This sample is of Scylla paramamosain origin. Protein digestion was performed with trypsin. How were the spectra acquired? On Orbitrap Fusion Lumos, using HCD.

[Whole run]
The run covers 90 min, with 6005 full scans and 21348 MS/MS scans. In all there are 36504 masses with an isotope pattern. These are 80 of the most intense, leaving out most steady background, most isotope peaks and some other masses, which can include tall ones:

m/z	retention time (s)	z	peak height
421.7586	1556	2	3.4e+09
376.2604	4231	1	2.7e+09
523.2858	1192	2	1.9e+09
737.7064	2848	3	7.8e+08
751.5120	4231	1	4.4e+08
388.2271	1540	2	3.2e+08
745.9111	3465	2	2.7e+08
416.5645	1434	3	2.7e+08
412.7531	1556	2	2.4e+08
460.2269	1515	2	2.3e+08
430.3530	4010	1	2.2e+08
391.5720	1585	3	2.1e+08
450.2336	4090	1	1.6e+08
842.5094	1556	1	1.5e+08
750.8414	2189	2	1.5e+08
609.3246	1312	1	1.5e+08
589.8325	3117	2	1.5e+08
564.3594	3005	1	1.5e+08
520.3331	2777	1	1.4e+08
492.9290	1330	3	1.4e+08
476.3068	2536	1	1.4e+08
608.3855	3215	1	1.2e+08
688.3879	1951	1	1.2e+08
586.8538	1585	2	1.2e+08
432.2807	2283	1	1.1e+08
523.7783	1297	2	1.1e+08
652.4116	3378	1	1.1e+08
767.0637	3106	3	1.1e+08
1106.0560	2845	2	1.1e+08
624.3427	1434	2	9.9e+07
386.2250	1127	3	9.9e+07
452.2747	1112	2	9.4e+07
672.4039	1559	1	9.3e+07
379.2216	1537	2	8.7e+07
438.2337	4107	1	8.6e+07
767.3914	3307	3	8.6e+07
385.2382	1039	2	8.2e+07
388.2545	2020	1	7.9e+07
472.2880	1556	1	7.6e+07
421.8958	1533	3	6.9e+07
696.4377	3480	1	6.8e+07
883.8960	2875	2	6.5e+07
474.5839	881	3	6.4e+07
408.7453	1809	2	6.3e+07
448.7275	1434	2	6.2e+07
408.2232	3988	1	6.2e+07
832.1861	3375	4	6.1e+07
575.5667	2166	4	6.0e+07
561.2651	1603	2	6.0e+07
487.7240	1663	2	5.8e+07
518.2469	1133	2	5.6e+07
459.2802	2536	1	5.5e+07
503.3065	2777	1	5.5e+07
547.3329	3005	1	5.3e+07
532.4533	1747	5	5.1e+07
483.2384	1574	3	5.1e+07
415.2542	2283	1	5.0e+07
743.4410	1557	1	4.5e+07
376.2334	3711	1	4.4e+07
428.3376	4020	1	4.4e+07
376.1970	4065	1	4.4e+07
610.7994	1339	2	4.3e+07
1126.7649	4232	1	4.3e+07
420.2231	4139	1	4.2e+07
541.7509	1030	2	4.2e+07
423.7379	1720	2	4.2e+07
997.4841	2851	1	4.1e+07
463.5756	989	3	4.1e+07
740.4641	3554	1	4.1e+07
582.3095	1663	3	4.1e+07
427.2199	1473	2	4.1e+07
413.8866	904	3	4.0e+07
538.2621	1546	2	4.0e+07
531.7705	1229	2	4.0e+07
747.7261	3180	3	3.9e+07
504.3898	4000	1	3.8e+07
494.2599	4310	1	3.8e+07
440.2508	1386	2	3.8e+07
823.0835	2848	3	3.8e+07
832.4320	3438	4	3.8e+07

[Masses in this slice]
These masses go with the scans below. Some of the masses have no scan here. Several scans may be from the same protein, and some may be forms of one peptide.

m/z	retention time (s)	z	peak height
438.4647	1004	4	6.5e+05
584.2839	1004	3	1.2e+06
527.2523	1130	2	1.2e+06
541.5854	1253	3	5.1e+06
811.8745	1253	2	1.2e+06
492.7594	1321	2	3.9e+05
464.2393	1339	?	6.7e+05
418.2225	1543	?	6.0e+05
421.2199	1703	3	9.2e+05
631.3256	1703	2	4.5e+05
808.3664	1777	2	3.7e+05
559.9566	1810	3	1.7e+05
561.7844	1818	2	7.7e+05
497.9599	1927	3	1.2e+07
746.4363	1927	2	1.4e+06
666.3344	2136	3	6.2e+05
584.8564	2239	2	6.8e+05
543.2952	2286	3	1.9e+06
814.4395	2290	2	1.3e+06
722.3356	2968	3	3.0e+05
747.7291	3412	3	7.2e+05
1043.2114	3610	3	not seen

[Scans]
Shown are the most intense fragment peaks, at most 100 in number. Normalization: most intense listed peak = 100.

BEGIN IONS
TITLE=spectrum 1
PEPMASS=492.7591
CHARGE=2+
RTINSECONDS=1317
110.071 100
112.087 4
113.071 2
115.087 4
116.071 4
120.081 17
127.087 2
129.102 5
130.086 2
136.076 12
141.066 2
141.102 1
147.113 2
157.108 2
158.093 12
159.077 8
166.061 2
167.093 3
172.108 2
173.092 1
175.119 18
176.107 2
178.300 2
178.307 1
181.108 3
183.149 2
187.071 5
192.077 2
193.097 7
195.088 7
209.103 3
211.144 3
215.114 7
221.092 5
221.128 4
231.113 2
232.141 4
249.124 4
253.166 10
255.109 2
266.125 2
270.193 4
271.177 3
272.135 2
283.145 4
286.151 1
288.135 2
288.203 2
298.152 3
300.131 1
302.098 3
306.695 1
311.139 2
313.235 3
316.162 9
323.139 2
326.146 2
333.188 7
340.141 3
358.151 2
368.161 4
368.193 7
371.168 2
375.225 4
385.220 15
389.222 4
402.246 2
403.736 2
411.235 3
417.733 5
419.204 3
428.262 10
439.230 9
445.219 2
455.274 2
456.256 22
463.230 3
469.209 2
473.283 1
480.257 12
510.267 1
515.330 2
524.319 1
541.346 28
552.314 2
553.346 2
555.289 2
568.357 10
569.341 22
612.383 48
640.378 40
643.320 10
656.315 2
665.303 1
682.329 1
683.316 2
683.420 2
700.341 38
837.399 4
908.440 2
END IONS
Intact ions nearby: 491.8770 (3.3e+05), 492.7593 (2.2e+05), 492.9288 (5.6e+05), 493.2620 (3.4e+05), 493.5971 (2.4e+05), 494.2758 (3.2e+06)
Candidates, best first:
- DADAPLVQR (prob. 0.99)
Protein: Transmembrane protein (O3P69_018536, A0AAW0T2P4)
Identified fragments:
y1	175.119
y3	402.246
y4	515.330
y5	612.383
y5++	306.695
y6	683.420
b2	187.071
b3	302.098
y1-H2O	157.108
y1-NH3	158.093
y2-NH3	286.151
y3-NH3	385.220
a2	159.077
Imm-R-NH3	112.087
Likely interfering peptide: IRDAIAHGYFTGR (3+), giving y2 232.141, b2 270.193, y3 333.188, b4 456.256, y4 480.257, b5 569.341, b6 640.378, y5 643.320, y6 700.341, y7 837.399, y8 908.440

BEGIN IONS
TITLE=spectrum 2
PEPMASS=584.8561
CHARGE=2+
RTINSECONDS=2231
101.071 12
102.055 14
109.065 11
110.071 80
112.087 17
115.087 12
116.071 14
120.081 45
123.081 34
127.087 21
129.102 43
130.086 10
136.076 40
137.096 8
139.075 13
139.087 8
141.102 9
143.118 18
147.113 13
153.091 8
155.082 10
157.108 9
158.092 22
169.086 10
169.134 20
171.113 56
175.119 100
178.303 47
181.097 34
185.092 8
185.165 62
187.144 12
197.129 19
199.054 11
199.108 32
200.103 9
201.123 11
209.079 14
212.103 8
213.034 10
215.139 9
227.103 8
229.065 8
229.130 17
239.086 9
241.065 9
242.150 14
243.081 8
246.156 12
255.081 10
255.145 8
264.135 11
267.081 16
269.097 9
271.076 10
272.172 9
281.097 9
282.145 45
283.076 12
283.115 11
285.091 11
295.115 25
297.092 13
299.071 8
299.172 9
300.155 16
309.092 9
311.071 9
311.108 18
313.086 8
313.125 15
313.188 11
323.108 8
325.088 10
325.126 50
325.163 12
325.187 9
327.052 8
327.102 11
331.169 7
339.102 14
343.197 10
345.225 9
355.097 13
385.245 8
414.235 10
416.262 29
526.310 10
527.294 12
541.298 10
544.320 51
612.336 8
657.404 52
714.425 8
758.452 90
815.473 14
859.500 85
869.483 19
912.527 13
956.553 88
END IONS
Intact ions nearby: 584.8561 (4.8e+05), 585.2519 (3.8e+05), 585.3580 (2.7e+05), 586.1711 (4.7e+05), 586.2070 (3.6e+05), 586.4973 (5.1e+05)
Candidates, best first:
- VIPTTLQAVAR (prob. 0.99)
Protein: Transmembrane protein (O3P69_018536, A0AAW0T2P4)
Identified fragments:
y1	175.119
y2	246.156
y3	345.225
y4	416.262
y5	544.320
y6	657.404
y7	758.452
y8	859.500
y9	956.553
y1-H2O	157.108
y1-NH3	158.092
y2-NH3	229.130
y5-NH3	527.294
a2	185.165
internal-AVA	242.150
internal-PTT-H2O	282.145
internal-QAV	299.172
internal-PTT	300.155
internal-LQA	313.188
internal-TLQ-H2O	325.187
internal-TLQ	343.197
internal-TLQA	414.235
internal-PTTLQ	541.298
internal-PTTLQA	612.336
Imm-Q	101.071
Imm-R-NH3	112.087

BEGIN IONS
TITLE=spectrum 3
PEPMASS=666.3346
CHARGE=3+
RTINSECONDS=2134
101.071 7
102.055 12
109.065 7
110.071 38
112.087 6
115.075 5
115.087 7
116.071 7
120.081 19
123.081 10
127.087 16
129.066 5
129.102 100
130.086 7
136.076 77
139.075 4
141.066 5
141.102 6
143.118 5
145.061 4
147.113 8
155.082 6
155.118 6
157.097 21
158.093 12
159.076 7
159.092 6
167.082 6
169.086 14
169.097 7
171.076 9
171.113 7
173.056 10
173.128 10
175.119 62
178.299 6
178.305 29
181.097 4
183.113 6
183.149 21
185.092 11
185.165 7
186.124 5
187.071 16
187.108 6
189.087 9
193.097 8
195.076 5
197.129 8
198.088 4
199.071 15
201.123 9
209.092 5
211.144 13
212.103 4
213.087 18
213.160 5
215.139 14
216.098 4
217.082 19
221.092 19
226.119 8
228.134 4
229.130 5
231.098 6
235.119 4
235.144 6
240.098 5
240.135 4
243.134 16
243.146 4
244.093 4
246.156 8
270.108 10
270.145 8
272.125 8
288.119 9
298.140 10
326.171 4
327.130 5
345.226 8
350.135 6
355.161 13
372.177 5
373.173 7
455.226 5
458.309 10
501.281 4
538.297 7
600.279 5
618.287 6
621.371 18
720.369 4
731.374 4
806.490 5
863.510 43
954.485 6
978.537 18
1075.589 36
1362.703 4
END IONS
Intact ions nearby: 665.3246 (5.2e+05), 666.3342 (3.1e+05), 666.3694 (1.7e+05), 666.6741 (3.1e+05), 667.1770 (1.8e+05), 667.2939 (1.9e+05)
Candidates, best first:
- GVDTVYGETPDGGKYIVAR (prob. 0.99)
Protein: TRUD domain-containing protein (O3P69_010354, A0AAW0TSV8)
Identified fragments:
y1	175.119
y2	246.156
y3	345.226
y4	458.309
y5	621.371
y7	806.490
y8	863.510
y9	978.537
y10	1075.589
y10++	538.297
y13	1362.703
b2	157.097
b3	272.125
b4	373.173
y1-NH3	158.093
y2-NH3	229.130
b4-H2O	355.161
a2	129.102
internal-VA-CO	143.118
internal-DG-CO	145.061
internal-GE-CO	159.076
internal-VA	171.113
internal-DG	173.056
internal-TV-CO	173.128
internal-TV-H2O	183.113
internal-PD-CO	185.092
internal-IV-CO	185.165
internal-GK	186.124
internal-GE	187.071
internal-DT-CO	189.087
internal-YG-CO	193.097
internal-DT-H2O	199.071
internal-TV	201.123
internal-PD	213.087
internal-IV	213.160
internal-DT	217.082
internal-YG	221.092
internal-ET	231.098
internal-GGK	243.146
internal-PDG	270.108
internal-GET	288.119
internal-PDGG	327.130
internal-YGE	350.135
internal-PDGGK	455.226
internal-PDGGKY	618.287
Imm-E	102.055
Imm-R-NH3	112.087
Imm-Y	136.076

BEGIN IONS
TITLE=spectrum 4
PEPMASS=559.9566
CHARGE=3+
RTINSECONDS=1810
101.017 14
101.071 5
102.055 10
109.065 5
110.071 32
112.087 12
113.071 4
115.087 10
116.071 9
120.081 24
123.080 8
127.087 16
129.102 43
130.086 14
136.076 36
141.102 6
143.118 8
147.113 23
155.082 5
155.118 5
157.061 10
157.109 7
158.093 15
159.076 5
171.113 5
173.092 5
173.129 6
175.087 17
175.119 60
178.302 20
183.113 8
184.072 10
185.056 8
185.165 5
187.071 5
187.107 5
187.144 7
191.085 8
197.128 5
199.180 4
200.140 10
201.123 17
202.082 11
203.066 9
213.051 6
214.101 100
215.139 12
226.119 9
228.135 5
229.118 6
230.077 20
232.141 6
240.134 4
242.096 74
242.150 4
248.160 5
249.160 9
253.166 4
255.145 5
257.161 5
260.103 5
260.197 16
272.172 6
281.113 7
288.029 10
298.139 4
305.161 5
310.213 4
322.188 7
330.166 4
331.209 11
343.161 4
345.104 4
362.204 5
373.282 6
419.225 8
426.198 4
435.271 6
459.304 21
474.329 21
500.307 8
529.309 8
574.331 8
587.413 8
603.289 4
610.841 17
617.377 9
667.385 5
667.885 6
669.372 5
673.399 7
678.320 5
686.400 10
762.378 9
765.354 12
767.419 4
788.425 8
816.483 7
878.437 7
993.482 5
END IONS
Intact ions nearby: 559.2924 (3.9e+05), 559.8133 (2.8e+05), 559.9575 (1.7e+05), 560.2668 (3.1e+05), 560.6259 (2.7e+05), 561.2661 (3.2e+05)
Candidates, best first:
- NDDIYLRDVDKVGR (prob. 0.99)
Protein: a variant or close relative of Cryptocyanin (O3P69_003805, A0AAW0UDB6)
Identified fragments:
y1	175.119
y2	232.141
y3	331.209
y4	459.304
y5	574.331
y6	673.399
y7	788.425
y9++	529.309
y10++	610.841
y11++	667.385
b2	230.077
b3	345.104
y1-H2O	157.109
y1-NH3	158.093
b2-NH3	213.051
a2	202.082
Imm-R-NH3	112.087
Imm-Y	136.076
y11++ 13C	667.885

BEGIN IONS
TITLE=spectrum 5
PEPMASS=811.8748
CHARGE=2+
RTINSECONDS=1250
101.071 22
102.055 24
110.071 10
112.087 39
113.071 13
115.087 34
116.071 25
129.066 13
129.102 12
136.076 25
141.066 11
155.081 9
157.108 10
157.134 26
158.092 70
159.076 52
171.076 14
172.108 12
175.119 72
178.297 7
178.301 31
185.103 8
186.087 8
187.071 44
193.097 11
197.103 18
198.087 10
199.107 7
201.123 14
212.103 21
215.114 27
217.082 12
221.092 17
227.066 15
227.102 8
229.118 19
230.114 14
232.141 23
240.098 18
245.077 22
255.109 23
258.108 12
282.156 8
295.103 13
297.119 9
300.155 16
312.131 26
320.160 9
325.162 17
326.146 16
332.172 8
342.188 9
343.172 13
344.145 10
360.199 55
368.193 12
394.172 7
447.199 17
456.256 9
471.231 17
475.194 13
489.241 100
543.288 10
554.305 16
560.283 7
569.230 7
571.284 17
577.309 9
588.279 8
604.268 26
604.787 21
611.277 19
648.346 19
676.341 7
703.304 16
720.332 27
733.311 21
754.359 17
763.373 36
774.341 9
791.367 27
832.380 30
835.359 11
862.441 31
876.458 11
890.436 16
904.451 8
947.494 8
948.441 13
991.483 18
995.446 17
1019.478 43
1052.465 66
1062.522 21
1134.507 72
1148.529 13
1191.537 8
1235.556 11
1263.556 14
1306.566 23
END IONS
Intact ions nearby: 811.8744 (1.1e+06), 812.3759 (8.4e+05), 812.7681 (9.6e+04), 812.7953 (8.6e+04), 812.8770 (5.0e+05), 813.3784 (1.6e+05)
Candidates, best first:
- DAIDRGYVEDEQGR (prob. 0.99)
Protein: a variant or close relative of Cryptocyanin (O3P69_003805, A0AAW0UDB6)
Identified fragments:
y1	175.119
y2	232.141
y3	360.199
y4	489.241
y5	604.268
y6	733.311
y7	832.380
y8	995.446
y9	1052.465
y10++	604.787
y13++	754.359
b2	187.071
b3	300.155
b5	571.284
b7	791.367
b8	890.436
b9	1019.478
b10	1134.507
b11	1263.556
y1-H2O	157.108
y1-NH3	158.092
y2-NH3	215.114
y3-H2O	342.188
y3-NH3	343.172
y4-H2O	471.231
y10-NH3	1191.537
y11-NH3	1306.566
b6-NH3	611.277
b7-NH3	774.341
a2	159.076
a5	543.288
a7	763.373
a8	862.441
a9	991.483
a11	1235.556
internal-QG	186.087
internal-GY-CO	193.097
internal-ID-CO	201.123
internal-ED-CO	217.082
internal-GY	221.092
internal-ED-H2O	227.066
internal-ID	229.118
internal-EQ-CO	230.114
internal-EQ-H2O	240.098
internal-ED	245.077
internal-EQ	258.108
internal-GYV	320.160
internal-VED	344.145
internal-AIDR	456.256
Imm-Q	101.071
Imm-E	102.055
Imm-R-NH3	112.087
Imm-Y	136.076

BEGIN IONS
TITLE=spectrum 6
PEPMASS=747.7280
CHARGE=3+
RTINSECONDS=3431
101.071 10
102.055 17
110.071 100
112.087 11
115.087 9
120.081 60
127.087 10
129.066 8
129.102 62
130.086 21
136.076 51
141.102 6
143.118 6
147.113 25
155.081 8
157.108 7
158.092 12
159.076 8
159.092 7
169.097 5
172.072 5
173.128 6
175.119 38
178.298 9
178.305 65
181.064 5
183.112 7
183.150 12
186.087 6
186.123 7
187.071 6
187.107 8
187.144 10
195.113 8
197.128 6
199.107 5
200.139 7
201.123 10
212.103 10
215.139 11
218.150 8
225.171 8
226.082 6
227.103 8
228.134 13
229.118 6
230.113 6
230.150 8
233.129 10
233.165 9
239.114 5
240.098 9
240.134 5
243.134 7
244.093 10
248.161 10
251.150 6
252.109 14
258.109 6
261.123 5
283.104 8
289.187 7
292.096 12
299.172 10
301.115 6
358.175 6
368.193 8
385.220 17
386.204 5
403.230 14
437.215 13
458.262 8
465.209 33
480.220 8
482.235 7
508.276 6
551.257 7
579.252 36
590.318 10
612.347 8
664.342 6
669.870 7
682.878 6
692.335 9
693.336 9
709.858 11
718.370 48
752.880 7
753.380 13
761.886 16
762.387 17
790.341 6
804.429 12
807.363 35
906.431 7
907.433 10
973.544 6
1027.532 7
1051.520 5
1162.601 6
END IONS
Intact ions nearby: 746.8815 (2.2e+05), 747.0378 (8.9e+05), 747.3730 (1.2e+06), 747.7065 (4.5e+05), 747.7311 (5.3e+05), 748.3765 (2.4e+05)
Candidates, best first:
- RIDNIFREYIDSLPPYTK via the M+1 peak (prob. 0.90)
Protein: a variant or close relative of Cryptocyanin (O3P69_003805, A0AAW0UDB6)
Identified fragments:
y1	147.113
y2	248.161
y4	508.276
y7++	403.230
b3	385.220
b5	612.347
b7++	458.262
b11++	718.370
b12++	761.886
y1-H2O	129.102
y1-NH3	130.086
y2-H2O	230.150
b2-NH3++	127.087
b3-NH3	368.193
b4-NH3	482.235
b8-NH3	1027.532
b11-NH3++	709.858
b12-H2O++	752.880
b12-NH3++	753.380
internal-PPY	358.175
Imm-E	102.055
Imm-R-NH3	112.087
Imm-F	120.081
Imm-Y	136.076
b12++ 13C	762.387

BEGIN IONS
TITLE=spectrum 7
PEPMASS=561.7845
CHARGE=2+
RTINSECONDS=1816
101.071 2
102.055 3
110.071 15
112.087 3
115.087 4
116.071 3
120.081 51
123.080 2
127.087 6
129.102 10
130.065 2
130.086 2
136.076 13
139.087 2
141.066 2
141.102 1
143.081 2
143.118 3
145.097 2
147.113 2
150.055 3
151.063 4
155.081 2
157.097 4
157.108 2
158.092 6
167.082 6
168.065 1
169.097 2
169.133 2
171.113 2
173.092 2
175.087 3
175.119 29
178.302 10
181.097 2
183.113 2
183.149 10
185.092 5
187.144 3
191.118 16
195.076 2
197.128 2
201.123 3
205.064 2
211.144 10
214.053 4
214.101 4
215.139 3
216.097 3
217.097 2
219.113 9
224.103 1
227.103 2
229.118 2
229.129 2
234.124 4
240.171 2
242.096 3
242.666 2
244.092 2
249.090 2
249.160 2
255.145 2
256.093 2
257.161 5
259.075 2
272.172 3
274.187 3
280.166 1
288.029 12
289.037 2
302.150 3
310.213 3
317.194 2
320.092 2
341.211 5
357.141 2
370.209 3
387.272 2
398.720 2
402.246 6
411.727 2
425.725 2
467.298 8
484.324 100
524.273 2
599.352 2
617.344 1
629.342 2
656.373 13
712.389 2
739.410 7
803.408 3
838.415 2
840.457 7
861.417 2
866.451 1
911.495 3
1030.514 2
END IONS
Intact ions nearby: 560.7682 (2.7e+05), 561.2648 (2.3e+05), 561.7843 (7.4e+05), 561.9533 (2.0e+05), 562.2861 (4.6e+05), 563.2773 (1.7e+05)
Candidates, best first:
- FATM[+15.9949]GDPLVR (prob. 0.99)
Protein: Transmembrane protein (O3P69_018536, A0AAW0T2P4)
Identified fragments:
y1	175.119
y2	274.187
y3	387.272
y4	484.324
y5	599.352
y6	656.373
y7	803.408
b2	219.113
y1-H2O	157.108
y1-NH3	158.092
y2-NH3	257.161
y4-NH3	467.298
y7-CH4SO	739.410
y8-CH4SO	840.457
y9-CH4SO	911.495
b3-H2O	302.150
a2	191.118
internal-AT-CO	145.097
internal-AT-H2O	155.081
internal-AT	173.092
internal-PL-CO	183.149
internal-M[+15.9949]G	205.064
internal-PL	211.144
internal-TM[+15.9949]	249.090
internal-PLV	310.213
internal-M[+15.9949]GD	320.092
Imm-R-NH3	112.087
Imm-F	120.081

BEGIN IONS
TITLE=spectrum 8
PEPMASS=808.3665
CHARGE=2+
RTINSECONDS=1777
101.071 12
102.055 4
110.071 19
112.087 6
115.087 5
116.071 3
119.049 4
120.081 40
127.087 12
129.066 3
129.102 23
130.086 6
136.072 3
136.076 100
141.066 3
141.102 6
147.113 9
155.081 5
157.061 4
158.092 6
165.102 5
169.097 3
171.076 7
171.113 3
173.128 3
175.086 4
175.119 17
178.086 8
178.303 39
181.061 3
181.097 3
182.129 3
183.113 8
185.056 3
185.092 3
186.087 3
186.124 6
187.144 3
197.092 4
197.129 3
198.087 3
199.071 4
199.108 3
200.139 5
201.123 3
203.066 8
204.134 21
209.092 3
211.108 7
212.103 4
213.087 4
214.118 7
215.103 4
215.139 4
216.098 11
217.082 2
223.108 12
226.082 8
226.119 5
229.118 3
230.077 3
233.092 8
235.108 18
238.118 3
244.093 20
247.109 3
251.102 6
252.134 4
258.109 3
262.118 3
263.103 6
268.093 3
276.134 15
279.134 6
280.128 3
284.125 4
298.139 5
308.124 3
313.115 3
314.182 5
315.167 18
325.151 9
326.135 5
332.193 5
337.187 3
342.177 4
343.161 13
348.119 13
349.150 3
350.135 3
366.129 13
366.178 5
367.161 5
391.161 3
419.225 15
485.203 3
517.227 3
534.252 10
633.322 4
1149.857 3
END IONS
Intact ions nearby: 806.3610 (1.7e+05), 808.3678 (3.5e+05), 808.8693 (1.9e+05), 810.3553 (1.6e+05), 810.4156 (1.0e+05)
Candidates, best first:
- YSDFQVNEVDSQGK (prob. 0.99)
Protein: TRUD domain-containing protein (O3P69_010354, A0AAW0TSV8)
Identified fragments:
y1	147.113
y2	204.134
y3	332.193
y4	419.225
y5	534.252
y6	633.322
b2	251.102
b3	366.129
y1-H2O	129.102
y1-NH3	130.086
y2-H2O	186.124
y3-H2O	314.182
y3-NH3	315.167
y5-NH3	517.227
b2-H2O	233.092
b3-H2O	348.119
a2	223.108
internal-VNE-H2O	325.151
internal-QVN	342.177
internal-VNE	343.161
internal-SDF	350.135
internal-DFQ	391.161
Imm-Q	101.071
Imm-E	102.055
Imm-F	120.081
Imm-Y	136.076

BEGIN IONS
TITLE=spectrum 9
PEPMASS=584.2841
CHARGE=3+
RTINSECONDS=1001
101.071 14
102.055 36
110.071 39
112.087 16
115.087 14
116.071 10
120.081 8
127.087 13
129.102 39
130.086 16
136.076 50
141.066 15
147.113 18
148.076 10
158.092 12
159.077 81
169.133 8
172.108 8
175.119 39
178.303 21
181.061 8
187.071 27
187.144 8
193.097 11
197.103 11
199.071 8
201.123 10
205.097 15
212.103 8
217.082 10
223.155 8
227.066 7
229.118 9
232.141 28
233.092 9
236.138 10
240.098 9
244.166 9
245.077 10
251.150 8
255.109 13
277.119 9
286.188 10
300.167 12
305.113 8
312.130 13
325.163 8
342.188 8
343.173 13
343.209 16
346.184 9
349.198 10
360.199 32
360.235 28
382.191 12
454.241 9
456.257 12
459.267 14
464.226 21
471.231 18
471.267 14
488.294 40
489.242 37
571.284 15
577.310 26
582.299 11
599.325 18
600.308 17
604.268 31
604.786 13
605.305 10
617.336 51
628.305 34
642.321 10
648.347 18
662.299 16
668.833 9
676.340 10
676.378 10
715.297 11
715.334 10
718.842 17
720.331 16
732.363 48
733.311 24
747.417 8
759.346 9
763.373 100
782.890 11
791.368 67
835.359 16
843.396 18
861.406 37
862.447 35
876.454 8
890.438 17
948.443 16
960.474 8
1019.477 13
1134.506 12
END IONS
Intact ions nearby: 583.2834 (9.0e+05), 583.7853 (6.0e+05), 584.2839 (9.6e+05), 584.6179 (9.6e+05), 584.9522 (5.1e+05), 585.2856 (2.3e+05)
Against scan 5, this peptide measures about 128.10 Da heavier. The peaks in common include scan 5's b2, b5, b7, b8, b9 and b10. Shifted by that mass: scan 5's y2 to 360.235 (y3 here), y3 to 488.294 (y4 here), y4 to 617.336 (y5 here), y5 to 732.363 (y6 here), y6 to 861.406 (y7 here).
Candidates, best first:
- DAIDRGYVEDEQGRK (prob. 0.99)
Protein: a variant or close relative of Cryptocyanin (O3P69_003805, A0AAW0UDB6)
Identified fragments:
y1	147.113
y3	360.235
y4	488.294
y5	617.336
y6	732.363
y7	861.406
y8	960.474
y11++	668.833
y13++	782.890
b2	187.071
b5	571.284
b6	628.305
b7	791.368
b8	890.438
b9	1019.477
b10	1134.506
y1-H2O	129.102
y1-NH3	130.086
y2-NH3	286.188
y3-NH3	343.209
y3-NH3++	172.108
y4-NH3	471.267
y4-NH3++	236.138
y5-H2O	599.325
y5-NH3	600.308
y5-H2O++	300.167
y6-NH3	715.334
y7-H2O	843.396
a2	159.077
a7	763.373
a8	862.447
internal-QGR	342.188
internal-AIDR	456.257
internal-EQGR	471.231
Imm-Q	101.071
Imm-E	102.055
Imm-R-NH3	112.087
Imm-Y	136.076

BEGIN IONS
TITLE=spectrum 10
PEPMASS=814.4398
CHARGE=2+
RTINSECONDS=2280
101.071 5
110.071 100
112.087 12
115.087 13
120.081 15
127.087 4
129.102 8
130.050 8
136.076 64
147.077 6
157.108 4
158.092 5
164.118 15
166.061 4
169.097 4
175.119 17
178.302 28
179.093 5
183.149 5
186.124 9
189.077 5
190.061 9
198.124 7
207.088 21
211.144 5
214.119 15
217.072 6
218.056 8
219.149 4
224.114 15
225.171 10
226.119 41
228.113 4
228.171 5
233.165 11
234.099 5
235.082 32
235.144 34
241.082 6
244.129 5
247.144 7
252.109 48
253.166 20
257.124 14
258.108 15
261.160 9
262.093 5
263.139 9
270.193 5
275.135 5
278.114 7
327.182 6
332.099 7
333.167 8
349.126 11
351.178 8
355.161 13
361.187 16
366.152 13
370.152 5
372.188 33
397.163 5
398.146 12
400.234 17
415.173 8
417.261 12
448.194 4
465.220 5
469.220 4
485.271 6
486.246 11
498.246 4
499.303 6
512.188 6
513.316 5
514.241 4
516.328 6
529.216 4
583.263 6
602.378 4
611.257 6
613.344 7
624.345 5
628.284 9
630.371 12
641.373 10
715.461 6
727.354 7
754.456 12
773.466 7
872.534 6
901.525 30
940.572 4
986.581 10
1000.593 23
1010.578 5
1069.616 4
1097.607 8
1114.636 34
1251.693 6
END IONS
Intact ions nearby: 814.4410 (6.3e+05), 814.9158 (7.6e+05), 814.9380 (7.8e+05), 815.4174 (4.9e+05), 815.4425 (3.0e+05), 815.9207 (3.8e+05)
Candidates, best first:
- VYNHNVFLRLPQQ (prob. 0.99)
Protein: a variant or close relative of Cryptocyanin (O3P69_003805, A0AAW0UDB6)
Identified fragments:
y1	147.077
y2	275.135
y3	372.188
y4	485.271
y5	641.373
y6	754.456
y7	901.525
y8	1000.593
y9	1114.636
y10	1251.693
b2	263.139
b4	514.241
b5	628.284
b6	727.354
y1-NH3	130.050
y2-H2O	257.124
y2-NH3	258.108
y3-NH3	355.161
y5-NH3	624.345
y9-NH3	1097.607
b5-NH3	611.257
a2	235.144
a4	486.246
internal-HNV	351.178
internal-NVF	361.187
internal-NHN	366.152
internal-YNH	415.173
internal-FLR	417.261
internal-NHNV	465.220
internal-HNVF	498.246
internal-VFLR	516.328
internal-YNHN	529.216
Imm-Q	101.071
Imm-H	110.071
Imm-R-NH3	112.087
Imm-F	120.081
Imm-Y	136.076

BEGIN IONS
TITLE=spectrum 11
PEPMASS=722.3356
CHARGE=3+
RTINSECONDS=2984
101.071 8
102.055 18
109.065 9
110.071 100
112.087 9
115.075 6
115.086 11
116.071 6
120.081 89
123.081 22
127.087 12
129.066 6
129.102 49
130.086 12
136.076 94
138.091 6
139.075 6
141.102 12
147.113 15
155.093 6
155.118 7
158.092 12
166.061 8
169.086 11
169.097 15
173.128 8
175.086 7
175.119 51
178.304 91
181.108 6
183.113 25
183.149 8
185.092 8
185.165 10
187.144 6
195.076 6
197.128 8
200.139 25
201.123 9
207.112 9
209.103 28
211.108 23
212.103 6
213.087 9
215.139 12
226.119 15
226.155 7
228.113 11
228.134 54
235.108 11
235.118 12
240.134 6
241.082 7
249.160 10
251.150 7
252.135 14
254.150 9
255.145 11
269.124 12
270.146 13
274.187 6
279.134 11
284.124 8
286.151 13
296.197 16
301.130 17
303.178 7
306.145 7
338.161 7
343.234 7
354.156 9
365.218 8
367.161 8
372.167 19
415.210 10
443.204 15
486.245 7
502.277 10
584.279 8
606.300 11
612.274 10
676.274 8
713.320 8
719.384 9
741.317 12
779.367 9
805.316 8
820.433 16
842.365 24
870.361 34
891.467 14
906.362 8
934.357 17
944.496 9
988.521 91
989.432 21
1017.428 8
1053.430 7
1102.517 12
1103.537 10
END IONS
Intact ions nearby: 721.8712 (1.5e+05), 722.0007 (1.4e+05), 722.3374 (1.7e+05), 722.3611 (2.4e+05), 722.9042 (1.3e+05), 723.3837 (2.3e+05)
Candidates, best first:
- ERM[+15.9949]NEEEFIYAAYHAFK via the M+1 peak (prob. 0.40)
Protein: a variant or close relative of Cryptocyanin (O3P69_003805, A0AAW0UDB6), if the peptide is right
Identified fragments:
y1	147.113
y3	365.218
y3++	183.113
y4	502.277
b2	286.151
b5	676.274
b6	805.316
b7	934.357
y1-H2O	129.102
y1-NH3	130.086
b2-NH3	269.124
b5-CH4SO	612.274
b7-CH4SO	870.361
b8-CH4SO	1017.428
b12-H2O++	741.317
a1	102.055
a7	906.362
internal-YAA	306.145
internal-AYH	372.167
internal-AAYH	443.204
Imm-H	110.071
Imm-R-NH3	112.087
Imm-F	120.081
Imm-Y	136.076

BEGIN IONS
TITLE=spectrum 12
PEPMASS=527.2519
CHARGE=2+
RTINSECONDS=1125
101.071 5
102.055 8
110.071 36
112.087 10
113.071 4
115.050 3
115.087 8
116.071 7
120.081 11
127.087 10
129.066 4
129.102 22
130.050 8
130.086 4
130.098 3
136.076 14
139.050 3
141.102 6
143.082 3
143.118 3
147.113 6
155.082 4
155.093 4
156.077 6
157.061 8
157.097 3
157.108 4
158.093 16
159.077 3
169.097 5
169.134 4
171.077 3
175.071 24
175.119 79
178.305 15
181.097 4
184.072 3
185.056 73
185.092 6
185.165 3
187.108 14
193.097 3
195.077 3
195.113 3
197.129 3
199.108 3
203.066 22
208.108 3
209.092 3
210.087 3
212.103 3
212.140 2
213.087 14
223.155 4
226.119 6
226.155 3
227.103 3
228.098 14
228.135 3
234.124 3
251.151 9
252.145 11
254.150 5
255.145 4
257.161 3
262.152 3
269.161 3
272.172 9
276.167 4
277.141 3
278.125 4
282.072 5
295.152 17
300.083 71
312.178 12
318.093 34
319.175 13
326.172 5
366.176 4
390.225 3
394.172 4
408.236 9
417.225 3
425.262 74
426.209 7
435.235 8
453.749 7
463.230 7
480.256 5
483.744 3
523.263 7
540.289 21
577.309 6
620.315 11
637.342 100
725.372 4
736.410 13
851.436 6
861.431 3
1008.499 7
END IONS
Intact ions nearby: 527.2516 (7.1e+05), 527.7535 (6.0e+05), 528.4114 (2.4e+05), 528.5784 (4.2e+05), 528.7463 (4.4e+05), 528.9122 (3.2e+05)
Candidates, best first:
- DSDVPDLHR (prob. 0.99)
Protein: TRUD domain-containing protein (O3P69_010354, A0AAW0TSV8)
Identified fragments:
y1	175.119
y2	312.178
y3	425.262
y4	540.289
y5	637.342
y5++	319.175
y6	736.410
y7	851.436
b2	203.066
b3	318.093
y1-H2O	157.108
y1-NH3	158.093
y2-NH3	295.152
y3-NH3	408.236
y4-NH3	523.263
y5-NH3	620.315
b2-H2O	185.056
b3-H2O	300.083
a2	175.071
internal-VP-CO	169.134
internal-PD-CO	185.092
internal-VP	197.129
internal-PD	213.087
internal-LH-CO	223.155
internal-LH	251.151
internal-PDL	326.172
internal-DLH	366.176
internal-PDLH	463.230
Imm-H	110.071
Imm-R-NH3	112.087

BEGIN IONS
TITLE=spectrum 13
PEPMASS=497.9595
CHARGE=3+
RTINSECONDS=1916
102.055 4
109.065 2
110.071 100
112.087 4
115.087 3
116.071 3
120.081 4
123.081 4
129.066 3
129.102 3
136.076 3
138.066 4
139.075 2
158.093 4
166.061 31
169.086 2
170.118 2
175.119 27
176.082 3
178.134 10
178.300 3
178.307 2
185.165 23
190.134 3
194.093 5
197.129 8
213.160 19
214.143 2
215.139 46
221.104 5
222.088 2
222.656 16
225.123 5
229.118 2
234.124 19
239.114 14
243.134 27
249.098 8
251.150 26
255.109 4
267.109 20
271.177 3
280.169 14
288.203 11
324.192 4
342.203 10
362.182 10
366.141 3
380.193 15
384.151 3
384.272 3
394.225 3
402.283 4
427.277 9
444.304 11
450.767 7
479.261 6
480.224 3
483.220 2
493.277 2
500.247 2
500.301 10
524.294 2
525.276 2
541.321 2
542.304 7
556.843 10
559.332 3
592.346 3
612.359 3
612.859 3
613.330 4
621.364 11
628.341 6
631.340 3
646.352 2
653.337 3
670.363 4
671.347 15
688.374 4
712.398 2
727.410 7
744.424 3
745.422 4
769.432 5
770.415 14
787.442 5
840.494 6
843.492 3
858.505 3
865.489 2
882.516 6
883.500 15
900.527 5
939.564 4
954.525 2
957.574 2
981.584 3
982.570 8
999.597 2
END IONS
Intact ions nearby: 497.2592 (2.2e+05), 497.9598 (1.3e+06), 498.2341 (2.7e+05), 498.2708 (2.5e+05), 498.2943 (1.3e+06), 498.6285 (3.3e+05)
Candidates, best first:
- IHEIVLVEDRIR (prob. 0.99)
Protein: a variant or close relative of Cryptocyanin (O3P69_003805, A0AAW0UDB6)
Identified fragments:
y1	175.119
y2	288.203
y3	444.304
y3++	222.656
y4	559.332
y4++	280.169
y5	688.374
y6	787.442
y6++	394.225
y7	900.527
y7++	450.767
y8	999.597
y8++	500.301
y9++	556.843
y10++	621.364
b2	251.150
b3	380.193
b4	493.277
b5	592.346
y1-NH3	158.093
y2-NH3	271.177
y3-NH3	427.277
y3-NH3++	214.143
y4-H2O	541.321
y4-NH3	542.304
y5-H2O	670.363
y5-NH3	671.347
y6-H2O	769.432
y6-NH3	770.415
y7-H2O	882.516
y7-NH3	883.500
y8-H2O	981.584
y8-NH3	982.570
y10-H2O++	612.359
b3-H2O	362.182
internal-IV-CO	185.165
internal-IV	213.160
internal-EI-CO	215.139
internal-EI-H2O	225.123
internal-VE	229.118
internal-HE-CO	239.114
internal-EI	243.134
internal-HE-H2O	249.098
internal-HE	267.109
internal-EIV-H2O	324.192
internal-EIV	342.203
internal-HEIV	479.261
internal-VEDR	500.247
Imm-E	102.055
Imm-H	110.071
Imm-R-NH3	112.087
y10-H2O++ 13C	612.859

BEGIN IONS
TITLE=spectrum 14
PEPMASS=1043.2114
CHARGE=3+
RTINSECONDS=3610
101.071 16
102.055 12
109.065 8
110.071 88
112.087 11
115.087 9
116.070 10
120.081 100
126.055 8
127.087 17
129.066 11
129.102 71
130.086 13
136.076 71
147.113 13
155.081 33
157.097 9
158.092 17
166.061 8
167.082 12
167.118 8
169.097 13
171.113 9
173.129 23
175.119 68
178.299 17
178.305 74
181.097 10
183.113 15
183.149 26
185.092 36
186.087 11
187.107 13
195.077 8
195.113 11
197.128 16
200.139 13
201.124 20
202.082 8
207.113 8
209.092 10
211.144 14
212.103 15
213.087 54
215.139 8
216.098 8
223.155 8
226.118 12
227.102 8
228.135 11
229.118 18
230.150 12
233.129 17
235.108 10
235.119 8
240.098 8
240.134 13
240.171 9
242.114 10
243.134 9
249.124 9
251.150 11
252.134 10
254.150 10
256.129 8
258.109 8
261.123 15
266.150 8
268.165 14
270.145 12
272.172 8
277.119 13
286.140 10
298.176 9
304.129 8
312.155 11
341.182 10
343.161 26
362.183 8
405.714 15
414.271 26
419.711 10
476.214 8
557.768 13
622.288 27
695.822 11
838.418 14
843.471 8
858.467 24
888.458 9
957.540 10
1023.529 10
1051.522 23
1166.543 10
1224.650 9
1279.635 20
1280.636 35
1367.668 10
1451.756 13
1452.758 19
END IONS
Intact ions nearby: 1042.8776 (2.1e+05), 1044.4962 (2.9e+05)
Candidates, best first:
- IDNIFREYIDSLPPYTKEQLEFPGIK via the M+2 peak (prob. 0.80)
Protein: a variant or close relative of Cryptocyanin (O3P69_003805, A0AAW0UDB6), if the peptide is right
Identified fragments:
y1	147.113
y4	414.271
b2	229.118
b3	343.161
b7	888.458
b8	1051.522
b10	1279.635
y1-H2O	129.102
y1-NH3	130.086
a2	201.124
a8	1023.529
internal-PGI	268.165
internal-SLP	298.176
Imm-Q	101.071
Imm-E	102.055
Imm-R-NH3	112.087
Imm-F	120.081
Imm-Y	136.076
b10 13C	1280.636

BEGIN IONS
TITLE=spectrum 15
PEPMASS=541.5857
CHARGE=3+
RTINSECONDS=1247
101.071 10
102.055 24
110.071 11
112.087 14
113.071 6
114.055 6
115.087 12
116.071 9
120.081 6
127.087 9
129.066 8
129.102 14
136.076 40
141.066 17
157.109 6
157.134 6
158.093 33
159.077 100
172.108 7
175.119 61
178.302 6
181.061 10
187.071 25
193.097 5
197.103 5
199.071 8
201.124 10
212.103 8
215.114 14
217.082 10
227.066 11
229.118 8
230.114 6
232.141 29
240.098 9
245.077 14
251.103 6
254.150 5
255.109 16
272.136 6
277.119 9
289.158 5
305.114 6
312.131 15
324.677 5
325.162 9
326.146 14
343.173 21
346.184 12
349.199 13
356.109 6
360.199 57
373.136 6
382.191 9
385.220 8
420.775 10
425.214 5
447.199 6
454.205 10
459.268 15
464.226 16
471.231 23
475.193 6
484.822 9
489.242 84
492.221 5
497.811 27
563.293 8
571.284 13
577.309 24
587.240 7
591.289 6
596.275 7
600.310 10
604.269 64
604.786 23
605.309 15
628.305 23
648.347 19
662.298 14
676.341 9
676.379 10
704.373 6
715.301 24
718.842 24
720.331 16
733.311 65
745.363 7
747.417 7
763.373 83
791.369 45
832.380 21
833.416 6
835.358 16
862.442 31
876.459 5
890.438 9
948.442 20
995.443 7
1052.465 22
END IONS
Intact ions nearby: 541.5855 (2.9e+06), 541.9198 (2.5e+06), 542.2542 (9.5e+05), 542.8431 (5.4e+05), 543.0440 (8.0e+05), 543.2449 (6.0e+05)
The same neutral mass as scan 5, at another charge and at about the same time. Recurring here: that scan's y3, y4, y5, y6, y7, y8, y9 and y10++.
Candidates, best first:
- DAIDRGYVEDEQGR (prob. 0.99)
Protein: a variant or close relative of Cryptocyanin (O3P69_003805, A0AAW0UDB6)
Identified fragments:
y1	175.119
y2	232.141
y3	360.199
y4	489.242
y5	604.269
y6	733.311
y7	832.380
y8	995.443
y9	1052.465
y10++	604.786
y11++	662.298
y12++	718.842
b2	187.071
b5	571.284
b6	628.305
b7	791.369
b8	890.438
y1-H2O	157.109
y1-NH3	158.093
y2-NH3	215.114
y3-NH3	343.173
y4-H2O	471.231
y5-NH3	587.240
y6-H2O	715.301
y10-NH3++	596.275
y13-H2O++	745.363
a2	159.077
a6	600.310
a7	763.373
a8	862.442
internal-ID-CO	201.124
internal-ED-CO	217.082
internal-ED-H2O	227.066
internal-ID	229.118
internal-ED	245.077
internal-DR	272.136
internal-DEQ	373.136
internal-IDR	385.220
internal-DRGY	492.221
Imm-Q	101.071
Imm-E	102.055
Imm-R-NH3	112.087
Imm-Y	136.076

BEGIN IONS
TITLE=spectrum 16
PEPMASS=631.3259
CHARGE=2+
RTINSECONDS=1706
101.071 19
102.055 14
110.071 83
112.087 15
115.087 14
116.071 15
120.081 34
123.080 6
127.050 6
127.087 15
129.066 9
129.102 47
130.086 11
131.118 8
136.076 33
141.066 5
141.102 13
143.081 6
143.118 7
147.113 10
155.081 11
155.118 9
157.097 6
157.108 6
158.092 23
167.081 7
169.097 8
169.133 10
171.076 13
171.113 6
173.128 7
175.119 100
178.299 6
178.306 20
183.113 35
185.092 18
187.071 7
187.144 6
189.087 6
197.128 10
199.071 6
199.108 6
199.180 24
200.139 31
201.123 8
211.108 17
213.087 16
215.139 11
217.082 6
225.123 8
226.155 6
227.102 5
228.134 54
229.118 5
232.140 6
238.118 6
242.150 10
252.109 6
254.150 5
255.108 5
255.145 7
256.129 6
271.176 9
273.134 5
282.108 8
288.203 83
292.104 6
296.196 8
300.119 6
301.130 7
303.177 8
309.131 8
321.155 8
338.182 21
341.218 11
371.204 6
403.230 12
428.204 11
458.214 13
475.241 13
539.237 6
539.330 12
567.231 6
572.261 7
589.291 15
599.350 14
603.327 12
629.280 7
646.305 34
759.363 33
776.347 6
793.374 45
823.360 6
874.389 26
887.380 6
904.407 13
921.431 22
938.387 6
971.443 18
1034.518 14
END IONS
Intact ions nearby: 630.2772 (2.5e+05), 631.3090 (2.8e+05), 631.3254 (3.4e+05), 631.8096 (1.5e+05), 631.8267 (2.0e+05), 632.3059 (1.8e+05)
Candidates, best first:
- INLQFGNHYR (prob. 0.99)
Protein: TRUD domain-containing protein (O3P69_010354, A0AAW0TSV8)
Identified fragments:
y1	175.119
y2	338.182
y3	475.241
y5	646.305
y6	793.374
y7	921.431
y8	1034.518
b2	228.134
b3	341.218
y1-H2O	157.108
y1-NH3	158.092
y2-NH3	321.155
y3-NH3	458.214
y4-NH3	572.261
y5-NH3	629.280
y6-NH3	776.347
y7-NH3	904.407
b2-NH3	211.108
a2	200.139
internal-LQ	242.150
internal-NH	252.109
internal-HY-CO	273.134
internal-HY	301.130
internal-GNH	309.131
Imm-Q	101.071
Imm-H	110.071
Imm-R-NH3	112.087
Imm-F	120.081
Imm-Y	136.076

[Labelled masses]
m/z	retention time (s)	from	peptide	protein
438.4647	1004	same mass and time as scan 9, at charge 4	DAIDRGYVEDEQGRK	a variant or close relative of Cryptocyanin (A0AAW0UDB6)
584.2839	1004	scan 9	DAIDRGYVEDEQGRK	a variant or close relative of Cryptocyanin (A0AAW0UDB6)
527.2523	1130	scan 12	DSDVPDLHR	TRUD domain-containing protein (A0AAW0TSV8)
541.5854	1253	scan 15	DAIDRGYVEDEQGR	a variant or close relative of Cryptocyanin (A0AAW0UDB6)
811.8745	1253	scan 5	DAIDRGYVEDEQGR	a variant or close relative of Cryptocyanin (A0AAW0UDB6)
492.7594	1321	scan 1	DADAPLVQR	Transmembrane protein (A0AAW0T2P4)
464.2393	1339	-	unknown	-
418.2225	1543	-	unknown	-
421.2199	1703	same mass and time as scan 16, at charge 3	INLQFGNHYR	TRUD domain-containing protein (A0AAW0TSV8)
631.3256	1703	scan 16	INLQFGNHYR	TRUD domain-containing protein (A0AAW0TSV8)
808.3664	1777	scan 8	YSDFQVNEVDSQGK	TRUD domain-containing protein (A0AAW0TSV8)
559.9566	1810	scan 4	NDDIYLRDVDKVGR	a variant or close relative of Cryptocyanin (A0AAW0UDB6)
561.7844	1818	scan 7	FATM[+15.9949]GDPLVR	Transmembrane protein (A0AAW0T2P4)
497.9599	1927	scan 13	IHEIVLVEDRIR	a variant or close relative of Cryptocyanin (A0AAW0UDB6)
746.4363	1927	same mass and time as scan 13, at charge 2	IHEIVLVEDRIR	a variant or close relative of Cryptocyanin (A0AAW0UDB6)
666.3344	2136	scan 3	GVDTVYGETPDGGKYIVAR	TRUD domain-containing protein (A0AAW0TSV8)
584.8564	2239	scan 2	VIPTTLQAVAR	Transmembrane protein (A0AAW0T2P4)
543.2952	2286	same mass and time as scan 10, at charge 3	VYNHNVFLRLPQQ	a variant or close relative of Cryptocyanin (A0AAW0UDB6)
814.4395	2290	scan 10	VYNHNVFLRLPQQ	a variant or close relative of Cryptocyanin (A0AAW0UDB6)
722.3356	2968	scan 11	ERM[+15.9949]NEEEFIYAAYHAFK via the M+1 peak (only a guess)	a variant or close relative of Cryptocyanin (A0AAW0UDB6), if the peptide is right
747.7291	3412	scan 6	RIDNIFREYIDSLPPYTK via the M+1 peak	a variant or close relative of Cryptocyanin (A0AAW0UDB6)
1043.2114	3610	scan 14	IDNIFREYIDSLPPYTKEQLEFPGIK via the M+2 peak (uncertain)	a variant or close relative of Cryptocyanin (A0AAW0UDB6), if the peptide is right

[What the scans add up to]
- Scans 1, 2 and 7: 3 peptides of Transmembrane protein (O3P69_018536, A0AAW0T2P4). These scans cover residues 29-39, 265-274 and 280-288 of its 427 residues.
- Scans 3, 8, 12 and 16: 4 peptides of TRUD domain-containing protein (O3P69_010354, A0AAW0TSV8). These scans cover residues 173-186, 344-362, 461-470 and 535-543 of its 932 residues.
- Scans 4, 5, 6, 9, 10, 13 and 15: 6 peptides of Cryptocyanin (O3P69_003805, A0AAW0UDB6) or of its close relatives. Scans 11 and 14 may belong here too.